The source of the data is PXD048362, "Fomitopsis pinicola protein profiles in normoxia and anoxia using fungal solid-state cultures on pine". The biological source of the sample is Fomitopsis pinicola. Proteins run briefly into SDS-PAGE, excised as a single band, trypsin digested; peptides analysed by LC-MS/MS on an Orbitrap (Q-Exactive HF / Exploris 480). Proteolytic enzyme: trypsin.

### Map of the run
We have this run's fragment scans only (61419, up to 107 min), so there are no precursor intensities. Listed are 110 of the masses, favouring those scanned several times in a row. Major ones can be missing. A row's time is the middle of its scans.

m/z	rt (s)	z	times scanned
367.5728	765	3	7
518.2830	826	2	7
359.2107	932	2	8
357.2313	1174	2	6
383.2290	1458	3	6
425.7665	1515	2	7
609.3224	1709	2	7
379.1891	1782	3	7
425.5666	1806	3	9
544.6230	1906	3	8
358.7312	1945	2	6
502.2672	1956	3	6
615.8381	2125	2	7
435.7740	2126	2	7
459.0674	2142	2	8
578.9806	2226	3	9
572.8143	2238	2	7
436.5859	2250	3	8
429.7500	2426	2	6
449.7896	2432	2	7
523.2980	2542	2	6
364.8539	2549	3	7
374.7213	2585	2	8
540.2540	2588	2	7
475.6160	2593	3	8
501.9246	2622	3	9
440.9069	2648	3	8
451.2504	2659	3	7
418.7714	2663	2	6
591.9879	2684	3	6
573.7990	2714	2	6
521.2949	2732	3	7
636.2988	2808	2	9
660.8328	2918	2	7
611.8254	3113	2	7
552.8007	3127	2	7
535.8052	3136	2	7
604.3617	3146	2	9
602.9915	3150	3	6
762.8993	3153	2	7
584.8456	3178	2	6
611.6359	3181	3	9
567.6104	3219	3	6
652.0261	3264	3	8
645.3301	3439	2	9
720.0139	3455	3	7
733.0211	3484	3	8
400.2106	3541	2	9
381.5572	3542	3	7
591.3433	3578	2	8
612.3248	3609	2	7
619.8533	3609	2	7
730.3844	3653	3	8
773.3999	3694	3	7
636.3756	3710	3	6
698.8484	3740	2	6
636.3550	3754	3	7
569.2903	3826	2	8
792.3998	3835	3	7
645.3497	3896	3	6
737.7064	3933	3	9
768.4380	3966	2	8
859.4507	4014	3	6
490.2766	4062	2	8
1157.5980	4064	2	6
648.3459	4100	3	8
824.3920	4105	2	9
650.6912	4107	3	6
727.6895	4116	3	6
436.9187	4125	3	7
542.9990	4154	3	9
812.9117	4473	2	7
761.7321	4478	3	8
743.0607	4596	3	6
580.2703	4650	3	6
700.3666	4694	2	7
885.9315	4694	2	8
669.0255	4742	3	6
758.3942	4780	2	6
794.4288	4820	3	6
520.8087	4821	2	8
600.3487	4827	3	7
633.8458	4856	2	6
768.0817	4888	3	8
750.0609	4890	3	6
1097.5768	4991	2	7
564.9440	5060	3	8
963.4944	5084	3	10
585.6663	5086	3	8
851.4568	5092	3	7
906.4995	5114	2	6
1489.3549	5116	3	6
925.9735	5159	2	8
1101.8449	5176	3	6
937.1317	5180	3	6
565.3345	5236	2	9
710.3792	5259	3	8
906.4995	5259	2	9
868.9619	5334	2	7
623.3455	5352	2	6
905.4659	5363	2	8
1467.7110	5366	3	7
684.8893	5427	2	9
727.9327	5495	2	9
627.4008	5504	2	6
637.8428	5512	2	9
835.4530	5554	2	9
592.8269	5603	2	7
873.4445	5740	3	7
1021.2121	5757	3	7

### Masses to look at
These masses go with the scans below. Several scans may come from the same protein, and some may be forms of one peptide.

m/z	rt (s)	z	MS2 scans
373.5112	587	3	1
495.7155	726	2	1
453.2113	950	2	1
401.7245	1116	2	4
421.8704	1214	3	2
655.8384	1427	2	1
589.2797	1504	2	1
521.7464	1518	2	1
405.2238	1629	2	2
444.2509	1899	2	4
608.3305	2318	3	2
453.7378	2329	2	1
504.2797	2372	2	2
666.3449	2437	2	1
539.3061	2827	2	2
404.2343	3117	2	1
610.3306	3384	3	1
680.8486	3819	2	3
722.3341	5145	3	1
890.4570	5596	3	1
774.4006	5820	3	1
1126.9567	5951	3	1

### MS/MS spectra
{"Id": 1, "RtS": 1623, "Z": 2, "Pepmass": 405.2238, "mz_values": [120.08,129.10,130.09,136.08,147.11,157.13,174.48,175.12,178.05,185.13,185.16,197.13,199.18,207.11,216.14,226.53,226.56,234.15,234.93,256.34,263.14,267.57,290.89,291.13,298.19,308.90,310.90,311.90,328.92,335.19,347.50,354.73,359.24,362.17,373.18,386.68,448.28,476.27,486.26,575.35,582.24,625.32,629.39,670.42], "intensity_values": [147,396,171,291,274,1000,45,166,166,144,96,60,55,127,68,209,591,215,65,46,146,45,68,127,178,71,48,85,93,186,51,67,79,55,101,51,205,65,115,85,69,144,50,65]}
Proposed sequence: no peptide assigned

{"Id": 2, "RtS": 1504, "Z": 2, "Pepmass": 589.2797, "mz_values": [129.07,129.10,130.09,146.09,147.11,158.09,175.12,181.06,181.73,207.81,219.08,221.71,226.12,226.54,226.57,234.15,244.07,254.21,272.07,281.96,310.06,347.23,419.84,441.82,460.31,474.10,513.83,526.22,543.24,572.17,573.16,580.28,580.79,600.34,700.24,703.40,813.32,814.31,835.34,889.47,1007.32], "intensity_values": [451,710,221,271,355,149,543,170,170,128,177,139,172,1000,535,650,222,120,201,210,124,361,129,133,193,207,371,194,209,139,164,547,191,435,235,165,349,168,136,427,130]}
Proposed sequence: QC(cam)GEDQLLSK
Conf.: 0.99
Other contenders: -
Assignments:
  129.10 y1-H2O
  234.15 y2
  580.28 prec-H2O++
  889.47 y8
  347.23 y3
  147.11 y1
  813.32 b7-H2O
  700.24 b6-H2O
  130.09 y1-NH3
  272.07 b2-NH3
  460.31 y4
  814.31 b7-NH3
  703.40 y6
  573.16 b5-NH3
  572.17 b5-H2O

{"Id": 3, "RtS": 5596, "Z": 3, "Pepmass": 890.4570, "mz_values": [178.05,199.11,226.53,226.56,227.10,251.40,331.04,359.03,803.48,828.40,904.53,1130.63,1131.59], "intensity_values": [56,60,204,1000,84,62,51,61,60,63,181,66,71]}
Proposed sequence: RLYIGSITPEINEQNLADFFNSK
Conf.: 0.60
Other contenders: something else (0.40)
Assignments:
  904.53 b8
  1130.63 b10
  828.40 y7
  803.48 b7

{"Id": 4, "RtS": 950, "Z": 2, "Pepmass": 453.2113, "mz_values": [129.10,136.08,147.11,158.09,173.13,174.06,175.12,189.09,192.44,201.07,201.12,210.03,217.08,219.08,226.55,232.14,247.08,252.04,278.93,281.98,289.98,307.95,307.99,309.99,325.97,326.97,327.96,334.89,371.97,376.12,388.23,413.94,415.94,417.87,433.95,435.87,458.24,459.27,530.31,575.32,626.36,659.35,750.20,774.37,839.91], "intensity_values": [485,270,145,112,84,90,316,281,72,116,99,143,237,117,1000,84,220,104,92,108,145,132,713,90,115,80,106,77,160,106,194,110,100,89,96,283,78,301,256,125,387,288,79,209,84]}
Proposed sequence: MDEAAGVGR
Conf.: 0.99
Other contenders: -
Assignments:
  175.12 y1
  459.27 y5
  659.35 y7
  530.31 y6
  247.08 b2
  774.37 y8
  388.23 y4
  219.08 a2
  158.09 y1-NH3
  376.12 b3
  232.14 y2

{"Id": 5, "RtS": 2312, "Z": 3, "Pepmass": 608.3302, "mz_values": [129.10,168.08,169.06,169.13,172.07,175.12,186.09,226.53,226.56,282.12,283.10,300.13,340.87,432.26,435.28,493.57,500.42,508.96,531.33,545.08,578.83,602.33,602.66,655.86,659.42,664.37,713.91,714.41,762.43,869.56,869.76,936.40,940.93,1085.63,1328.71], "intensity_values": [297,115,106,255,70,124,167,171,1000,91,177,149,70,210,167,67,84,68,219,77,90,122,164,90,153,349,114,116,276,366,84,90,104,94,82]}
Proposed sequence: QGNPVNGASEPLKVGSVR(me)
Conf.: 0.35
Other contenders: something else (0.65)
Assignments:
  869.56 y8
  664.37 y13++
  762.43 y15++
  531.33 y5
  432.26 y4
  283.10 b3-NH3
  186.09 b2
  435.28 y8++
  602.66 prec-NH3+++
  659.42 y6
  300.13 b3
  602.33 prec-H2O+++
  714.41 y14++ M+1
  168.08 b2-H2O
  713.91 y14++
  169.06 b2-NH3
  1085.63 y10
  282.12 b3-H2O
  655.86 y13-NH3++
  578.83 y11++
  172.07 int(GN)

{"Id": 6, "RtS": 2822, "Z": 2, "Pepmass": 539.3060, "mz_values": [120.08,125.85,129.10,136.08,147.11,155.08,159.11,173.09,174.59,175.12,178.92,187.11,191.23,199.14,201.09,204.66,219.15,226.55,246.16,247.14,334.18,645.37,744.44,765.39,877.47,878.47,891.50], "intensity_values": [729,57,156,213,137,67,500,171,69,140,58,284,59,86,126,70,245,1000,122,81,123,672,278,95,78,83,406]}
Proposed sequence: SVFVSQLAAR
Conf.: 0.99
Other contenders: -
Assignments:
  120.08 imm(F)
  645.37 y6
  159.11 a2
  891.50 y8
  187.11 b2
  744.44 y7
  219.15 int(VF-CO)
  175.12 y1
  334.18 b3
  246.16 y2
  247.14 int(VF)

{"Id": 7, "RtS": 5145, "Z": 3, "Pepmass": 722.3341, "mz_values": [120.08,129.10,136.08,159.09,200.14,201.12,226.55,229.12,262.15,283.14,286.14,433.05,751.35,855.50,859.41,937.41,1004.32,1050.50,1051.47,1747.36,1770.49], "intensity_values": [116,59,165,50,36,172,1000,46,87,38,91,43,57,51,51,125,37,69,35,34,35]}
Proposed sequence: DLGYFFEDKLGEGSVMDSR
Conf.: 0.90
Other contenders: -
Assignments:
  201.12 a2
  136.08 imm(Y)
  937.41 y9
  120.08 imm(F)
  286.14 b3
  262.15 y2
  1050.50 y10
  751.35 y7
  229.12 b2

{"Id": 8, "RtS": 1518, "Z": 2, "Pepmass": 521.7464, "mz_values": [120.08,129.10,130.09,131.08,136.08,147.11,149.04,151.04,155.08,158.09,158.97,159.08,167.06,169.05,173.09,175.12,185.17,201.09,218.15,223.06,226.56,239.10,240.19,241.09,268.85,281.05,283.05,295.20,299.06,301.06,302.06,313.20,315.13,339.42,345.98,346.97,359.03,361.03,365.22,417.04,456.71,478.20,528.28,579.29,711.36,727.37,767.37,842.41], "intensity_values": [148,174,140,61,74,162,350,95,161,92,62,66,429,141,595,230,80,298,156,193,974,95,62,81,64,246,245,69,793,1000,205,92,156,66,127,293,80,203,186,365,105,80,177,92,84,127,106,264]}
Proposed sequence: AEDAQYFAK
Conf.: 0.99
Other contenders: -
Assignments:
  173.09 a2
  201.09 b2
  842.41 y7
  365.22 y3
  528.28 y4
  129.10 y1-H2O
  147.11 y1
  218.15 y2
  315.13 int(DAQ)
  120.08 imm(F)
  130.09 y1-NH3
  727.37 y6
  136.08 imm(Y)

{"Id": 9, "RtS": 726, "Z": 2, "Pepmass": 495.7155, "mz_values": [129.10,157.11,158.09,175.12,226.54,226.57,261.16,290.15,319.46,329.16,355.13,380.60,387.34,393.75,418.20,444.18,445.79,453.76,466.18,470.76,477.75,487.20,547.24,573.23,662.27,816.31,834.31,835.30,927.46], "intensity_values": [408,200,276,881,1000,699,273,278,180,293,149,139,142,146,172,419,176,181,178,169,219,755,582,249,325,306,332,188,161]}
Proposed sequence: RGDDEGGER
Conf.: 0.99
Other contenders: -
Assignments:
  175.12 y1
  487.20 prec-NH3++
  547.24 y5
  444.18 b4
  834.31 y8
  662.27 y6
  816.31 b8
  329.16 b3
  158.09 y1-NH3
  573.23 b5
  157.11 y1-H2O
  418.20 y4

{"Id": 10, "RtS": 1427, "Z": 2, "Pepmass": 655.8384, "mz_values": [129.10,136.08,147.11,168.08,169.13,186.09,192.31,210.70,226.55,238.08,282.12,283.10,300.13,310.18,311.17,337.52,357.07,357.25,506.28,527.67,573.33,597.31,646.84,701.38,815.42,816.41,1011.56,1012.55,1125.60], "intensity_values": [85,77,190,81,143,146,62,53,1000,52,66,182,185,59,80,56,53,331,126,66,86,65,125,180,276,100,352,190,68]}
Proposed sequence: QGNPVNGASEPLK
Conf.: 0.99
Other contenders: -
Assignments:
  1011.56 y10
  357.25 y3
  815.42 y8
  147.11 y1
  300.13 b3
  283.10 b3-NH3
  701.38 y7
  186.09 b2
  506.28 y10++
  646.84 prec-H2O++
  573.33 y5
  129.10 y1-H2O
  168.08 b2-H2O
  311.17 int(NPV)
  1125.60 y11
  282.12 b3-H2O

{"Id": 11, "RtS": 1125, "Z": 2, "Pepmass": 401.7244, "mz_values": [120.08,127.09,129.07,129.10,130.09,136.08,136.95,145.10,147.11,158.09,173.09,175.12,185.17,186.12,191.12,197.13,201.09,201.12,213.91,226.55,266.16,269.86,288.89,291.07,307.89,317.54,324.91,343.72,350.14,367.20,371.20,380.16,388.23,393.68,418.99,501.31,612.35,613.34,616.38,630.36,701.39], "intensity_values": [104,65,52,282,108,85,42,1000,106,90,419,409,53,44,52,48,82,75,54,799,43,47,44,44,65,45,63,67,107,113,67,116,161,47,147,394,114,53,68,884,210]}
Proposed sequence: TAELNVR
Conf.: 0.98
Other contenders: -
Assignments:
  145.10 a2
  630.36 y5
  173.09 b2
  175.12 y1
  501.31 y4
  701.39 y6
  388.23 y3
  612.35 y5-H2O
  158.09 y1-NH3
  201.09 int(AE)
  371.20 y3-NH3

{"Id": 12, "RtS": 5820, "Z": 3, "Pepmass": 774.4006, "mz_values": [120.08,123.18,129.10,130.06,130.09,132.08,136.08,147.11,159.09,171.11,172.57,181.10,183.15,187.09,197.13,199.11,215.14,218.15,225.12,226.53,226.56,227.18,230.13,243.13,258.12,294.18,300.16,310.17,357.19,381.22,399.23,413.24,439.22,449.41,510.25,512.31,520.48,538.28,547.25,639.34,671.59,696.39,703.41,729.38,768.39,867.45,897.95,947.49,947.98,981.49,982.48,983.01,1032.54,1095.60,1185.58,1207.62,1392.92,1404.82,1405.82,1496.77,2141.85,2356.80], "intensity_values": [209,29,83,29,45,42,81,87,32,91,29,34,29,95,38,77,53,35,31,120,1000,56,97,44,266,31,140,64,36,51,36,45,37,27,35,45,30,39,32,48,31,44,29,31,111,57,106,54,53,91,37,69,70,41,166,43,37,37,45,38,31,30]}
Proposed sequence: AWVAVMELDILRDEGIEYAK
Conf.: 0.90
Other contenders: -
Assignments:
  258.12 b2
  897.95 y15++
  230.13 a2
  147.11 y1
  129.10 y1-H2O
  136.08 imm(Y)
  1032.54 y18++
  983.01 y17++
  947.49 y16++
  381.22 y3
  130.09 y1-NH3
  357.19 b3
  510.25 y4
  218.15 y2
  159.09 imm(W)
Further peaks fit a co-eluting peptide: LGEIVTTIPTIGFNVETVEYK, 3+, precursor 775.09. Ions: b2 171.11, b3 300.16, y2 310.17, b4 413.24, y3 439.22, b5 512.31, y4 538.28, y5 639.34, y7 867.45, y8 981.49, y10 1185.58, y13 1496.77

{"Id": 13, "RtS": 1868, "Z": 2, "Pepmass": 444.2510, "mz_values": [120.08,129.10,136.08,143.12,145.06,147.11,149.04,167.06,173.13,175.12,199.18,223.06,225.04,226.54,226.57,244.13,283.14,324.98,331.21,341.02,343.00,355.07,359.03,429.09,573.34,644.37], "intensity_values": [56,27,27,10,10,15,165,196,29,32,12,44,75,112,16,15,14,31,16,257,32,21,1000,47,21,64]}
Proposed sequence: SGVAEIVGR
Conf.: 0.90
Other contenders: -
Assignments:
  644.37 y6
  175.12 y1
  573.34 y5
  331.21 y3
  244.13 b3
  145.06 b2

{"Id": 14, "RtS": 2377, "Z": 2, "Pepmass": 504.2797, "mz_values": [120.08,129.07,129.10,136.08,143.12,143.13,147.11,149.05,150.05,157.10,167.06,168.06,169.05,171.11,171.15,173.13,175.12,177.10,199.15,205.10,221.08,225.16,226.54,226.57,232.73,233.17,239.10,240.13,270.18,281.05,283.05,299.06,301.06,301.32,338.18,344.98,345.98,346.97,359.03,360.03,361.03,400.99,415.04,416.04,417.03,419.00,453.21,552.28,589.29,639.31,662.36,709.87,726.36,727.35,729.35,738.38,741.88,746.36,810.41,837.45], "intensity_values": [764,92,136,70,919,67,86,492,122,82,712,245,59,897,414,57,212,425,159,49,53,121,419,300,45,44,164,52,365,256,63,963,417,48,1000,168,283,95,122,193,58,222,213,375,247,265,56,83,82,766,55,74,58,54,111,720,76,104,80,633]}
Proposed sequence: AVVVSVDYR
Conf.: 0.99
Other contenders: -
Assignments:
  338.18 y2
  143.12 a2
  171.11 b2
  639.31 y5
  738.38 y6
  837.45 y7
  270.18 b3
  175.12 y1
  552.28 y4
  136.08 imm(Y)
  453.21 y3

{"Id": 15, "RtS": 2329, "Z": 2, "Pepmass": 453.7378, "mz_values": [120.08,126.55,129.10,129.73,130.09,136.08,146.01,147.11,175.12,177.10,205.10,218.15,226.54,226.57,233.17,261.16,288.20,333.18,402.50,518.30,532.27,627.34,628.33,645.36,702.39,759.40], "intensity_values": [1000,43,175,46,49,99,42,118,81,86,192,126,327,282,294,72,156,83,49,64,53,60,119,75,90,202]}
Proposed sequence: FGAVEDLR
Conf.: 0.99
Other contenders: -
Assignments:
  120.08 imm(F)
  759.40 y7
  205.10 b2
  288.20 y2
  702.39 y6
  177.10 a2
  175.12 y1
  532.27 y4

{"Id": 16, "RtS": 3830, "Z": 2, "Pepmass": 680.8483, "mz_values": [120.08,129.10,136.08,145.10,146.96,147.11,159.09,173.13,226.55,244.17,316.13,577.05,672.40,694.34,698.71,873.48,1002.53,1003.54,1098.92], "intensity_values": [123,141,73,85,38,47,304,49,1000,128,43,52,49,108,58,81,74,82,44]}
Proposed sequence: TAWENSPIFAPK
Conf.: 0.90
Other contenders: -
Assignments:
  159.09 imm(W)
  129.10 y1-H2O
  244.17 y2
  120.08 imm(F)
  145.10 a2
  873.48 y8
  1002.53 y9
  672.40 y6
  147.11 y1

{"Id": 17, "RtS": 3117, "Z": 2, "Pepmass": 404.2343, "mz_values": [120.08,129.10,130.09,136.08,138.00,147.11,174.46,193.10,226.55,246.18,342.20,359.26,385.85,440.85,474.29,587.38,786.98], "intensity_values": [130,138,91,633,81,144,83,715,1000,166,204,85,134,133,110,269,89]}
Proposed sequence: GYLDIVK
Conf.: 0.99
Other contenders: -
Assignments:
  193.10 a2
  136.08 imm(Y)
  587.38 y5
  342.20 int(LDI)
  246.18 y2
  147.11 y1
  129.10 y1-H2O
  474.29 y4
  130.09 y1-NH3
  359.26 y3

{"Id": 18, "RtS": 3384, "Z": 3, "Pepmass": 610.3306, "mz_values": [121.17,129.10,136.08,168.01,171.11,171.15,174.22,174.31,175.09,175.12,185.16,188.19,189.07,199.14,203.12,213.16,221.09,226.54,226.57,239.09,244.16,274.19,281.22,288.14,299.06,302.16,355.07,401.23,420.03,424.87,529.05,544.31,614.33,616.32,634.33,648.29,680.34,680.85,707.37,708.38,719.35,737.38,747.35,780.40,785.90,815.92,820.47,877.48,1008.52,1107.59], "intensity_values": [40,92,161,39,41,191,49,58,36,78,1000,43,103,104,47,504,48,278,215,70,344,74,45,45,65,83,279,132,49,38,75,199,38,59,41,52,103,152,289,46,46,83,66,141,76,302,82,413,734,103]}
Proposed sequence: VVASLGASDIDERLEVR
Conf.: 0.90
Other contenders: -
Assignments:
  815.92 y15++
  171.15 a2
  680.85 y12++ M+1
  780.40 y14++
  401.23 y6++
  199.14 b2
  680.34 y12++
  175.12 y1
  274.19 y2
  616.32 y10++

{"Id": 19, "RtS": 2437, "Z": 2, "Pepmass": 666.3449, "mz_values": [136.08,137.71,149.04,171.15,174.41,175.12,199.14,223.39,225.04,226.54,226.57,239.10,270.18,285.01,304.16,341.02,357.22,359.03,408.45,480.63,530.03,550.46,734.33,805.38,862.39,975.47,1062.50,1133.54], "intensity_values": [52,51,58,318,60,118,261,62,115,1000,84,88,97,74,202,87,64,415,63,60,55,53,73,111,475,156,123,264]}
Proposed sequence: VVASLGASDIDER
Conf.: 0.99
Other contenders: -
Assignments:
  862.39 y8
  171.15 a2
  1133.54 y11
  199.14 b2
  304.16 y2
  975.47 y9
  1062.50 y10
  175.12 y1
  805.38 y7
  270.18 b3
  734.33 y6
  357.22 b4

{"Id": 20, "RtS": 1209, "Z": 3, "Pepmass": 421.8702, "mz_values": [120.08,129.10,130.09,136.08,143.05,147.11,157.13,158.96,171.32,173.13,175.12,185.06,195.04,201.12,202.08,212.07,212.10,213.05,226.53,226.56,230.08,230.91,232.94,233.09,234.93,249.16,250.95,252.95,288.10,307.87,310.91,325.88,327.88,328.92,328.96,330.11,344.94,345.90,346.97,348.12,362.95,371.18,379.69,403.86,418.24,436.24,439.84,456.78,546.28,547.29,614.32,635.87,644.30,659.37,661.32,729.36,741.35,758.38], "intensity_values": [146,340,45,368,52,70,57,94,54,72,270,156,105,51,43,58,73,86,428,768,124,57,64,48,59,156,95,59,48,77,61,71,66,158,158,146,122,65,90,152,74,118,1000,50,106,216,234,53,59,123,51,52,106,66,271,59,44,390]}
Proposed sequence: DNYLPNEKDR
Conf.: 0.99
Other contenders: -
Assignments:
  379.69 y6++
  758.38 y6
  136.08 imm(Y)
  661.32 y5
  175.12 y1
  436.24 y7++
  230.08 b2
  547.29 y4
  371.18 y6-NH3++
  418.24 y3
  644.30 y5-NH3
  213.05 b2-NH3
  212.10 int(PN)
  212.07 b2-H2O
  741.35 y6-NH3
  202.08 a2

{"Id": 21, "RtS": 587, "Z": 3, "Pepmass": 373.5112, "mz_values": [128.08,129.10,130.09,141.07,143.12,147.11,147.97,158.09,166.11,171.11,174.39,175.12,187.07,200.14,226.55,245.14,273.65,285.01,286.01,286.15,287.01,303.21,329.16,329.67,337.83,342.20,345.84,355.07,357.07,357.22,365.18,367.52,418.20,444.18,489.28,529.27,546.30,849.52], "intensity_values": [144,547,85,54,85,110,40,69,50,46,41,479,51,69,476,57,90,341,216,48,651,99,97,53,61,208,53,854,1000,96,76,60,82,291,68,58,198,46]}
Against scan 9, the neutral mass is about 128.10 Da heavier. The peaks in common include that scan's b3 and b4. Moved by the same mass: scan 9's y1 to 303.21 (y2 here), y4 to 546.30 (y5 here).
Proposed sequence: RGDDEGGERK
Conf.: 0.99
Other contenders: -
Assignments:
  129.10 y1-H2O
  444.18 b4
  546.30 y5
  147.11 y1
  303.21 y2
  329.16 b3
  273.65 y5++
  130.09 y1-NH3
  489.28 y4
  529.27 y5-NH3
  245.14 y4++

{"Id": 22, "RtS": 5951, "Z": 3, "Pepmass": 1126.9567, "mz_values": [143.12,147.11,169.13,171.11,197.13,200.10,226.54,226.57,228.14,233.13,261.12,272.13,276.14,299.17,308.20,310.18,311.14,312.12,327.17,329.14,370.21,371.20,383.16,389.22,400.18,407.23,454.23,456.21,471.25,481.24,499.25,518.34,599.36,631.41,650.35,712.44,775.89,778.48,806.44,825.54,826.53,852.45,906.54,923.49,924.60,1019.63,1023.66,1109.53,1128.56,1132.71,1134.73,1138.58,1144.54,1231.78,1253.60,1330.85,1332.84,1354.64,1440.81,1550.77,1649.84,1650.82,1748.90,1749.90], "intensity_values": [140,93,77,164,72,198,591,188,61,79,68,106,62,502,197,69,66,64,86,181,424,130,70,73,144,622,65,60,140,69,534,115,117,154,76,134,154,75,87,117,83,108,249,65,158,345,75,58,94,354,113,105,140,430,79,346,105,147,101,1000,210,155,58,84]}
Proposed sequence: AVQAEPPIPLIFQLLVVPVTDNTATTSGVPYK
Conf.: 0.99
Other contenders: -
Assignments:
  1550.77 y15
  407.23 y3
  499.25 b5
  299.17 b3
  370.21 b4
  1649.84 y16
  200.10 int(QA)
  308.20 int(PPI)
  329.14 int(QAE)
  171.11 b2
  775.89 y15++
  631.41 int(PPIPLI)
  1354.64 y13
  143.12 a2
  712.44 int(PLIFQL)
  599.36 int(PLIFQ)
  518.34 int(PPIPL)
  852.45 y8
  1138.58 y11
  1440.81 y27++
  147.11 y1
  806.44 b8
  1749.90 y17 M+1
  233.13 int(PY-CO)
  1253.60 y12
  169.13 int(VP-CO)
  650.35 y6
  389.22 y3-H2O
  197.13 int(VP)
  481.24 b5-H2O
  310.18 y2
  261.12 int(PY)
  311.14 int(QAE-H2O)
  276.14 int(FQ)
  228.14 int(VQ)
  1748.90 y17

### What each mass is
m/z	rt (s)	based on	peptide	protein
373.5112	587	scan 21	RGDDEGGERK	Splicing factor U2AF subunit (S8F6M9)
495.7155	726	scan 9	RGDDEGGER	Splicing factor U2AF subunit (S8F6M9)
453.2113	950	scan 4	MDEAAGVGR	Splicing factor U2AF subunit (S8F6M9)
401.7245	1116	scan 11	TAELNVR	Uncharacterized protein (S8E6J6)
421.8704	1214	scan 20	DNYLPNEKDR	Alpha/beta hydrolase fold-3 domain-containing protein (S8EHZ1)
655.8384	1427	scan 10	QGNPVNGASEPLK	Alpha/beta hydrolase fold-3 domain-containing protein (S8EHZ1)
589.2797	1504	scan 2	QC(cam)GEDQLLSK	Uncharacterized protein (S8E6J6)
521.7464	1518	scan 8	AEDAQYFAK	Uncharacterized protein (S8E6J6)
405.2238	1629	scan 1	unknown	-
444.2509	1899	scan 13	SGVAEIVGR	Uncharacterized protein (S8E6J6)
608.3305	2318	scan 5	QGNPVNGASEPLKVGSVR(me) (only a guess)	Alpha/beta hydrolase fold-3 domain-containing protein (S8EHZ1), if the peptide is right
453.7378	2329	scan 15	FGAVEDLR	Splicing factor U2AF subunit (S8F6M9)
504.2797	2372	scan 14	AVVVSVDYR	Alpha/beta hydrolase fold-3 domain-containing protein (S8EHZ1)
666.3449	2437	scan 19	VVASLGASDIDER	Uncharacterized protein (S8E6J6)
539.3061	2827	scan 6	SVFVSQLAAR	Splicing factor, CC1-like protein (A0A165T2U7)
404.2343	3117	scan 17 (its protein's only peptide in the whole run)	GYLDIVK	FYVE-domain-containing protein (S8FNC7) (rests on one peptide)
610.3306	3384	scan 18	VVASLGASDIDERLEVR	Uncharacterized protein (S8E6J6)
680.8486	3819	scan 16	TAWENSPIFAPK	Alpha/beta hydrolase fold-3 domain-containing protein (S8EHZ1)
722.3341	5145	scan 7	DLGYFFEDKLGEGSVMDSR	Splicing factor, CC1-like protein (A0A165T2U7)
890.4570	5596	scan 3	RLYIGSITPEINEQNLADFFNSK (uncertain)	Splicing factor U2AF subunit (S8F6M9), if the peptide is right
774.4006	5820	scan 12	AWVAVMELDILRDEGIEYAK	Alpha/beta hydrolase fold-3 domain-containing protein (S8EHZ1)
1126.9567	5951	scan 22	AVQAEPPIPLIFQLLVVPVTDNTATTSGVPYK	Alpha/beta hydrolase fold-3 domain-containing protein (S8EHZ1)

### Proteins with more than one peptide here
- Scans 2, 8, 11, 13, 18 and 19: 6 peptides of Uncharacterized protein (FOMPIDRAFT_1121978, S8E6J6, Fomitopsis schrenkii). These scans cover residues 305-313, 680-688, 711-727, 800-809 and 974-980 of its 1142 residues.
- Scans 4, 9, 15 and 21: 4 peptides of Splicing factor U2AF subunit (FOMPIDRAFT_1134127, S8F6M9, Fomitopsis schrenkii). These scans cover residues 12-21, 374-381 and 407-415 of its 475 residues. Scan 3 may belong here too.
- Scans 6 and 7: 2 peptides of Splicing factor, CC1-like protein (DAEQUDRAFT_663332, A0A165T2U7, Daedalea quercina). These scans cover residues 22-31 and 36-54 of its 352 residues.
- Scans 10, 12, 14, 16, 20 and 22: 6 peptides of Alpha/beta hydrolase fold-3 domain-containing protein (FOMPIDRAFT_1028181, S8EHZ1, Fomitopsis schrenkii). These scans cover residues 49-61, 121-129, 184-215, 236-257 and 266-285 of its 323 residues. Scan 5 may belong here too.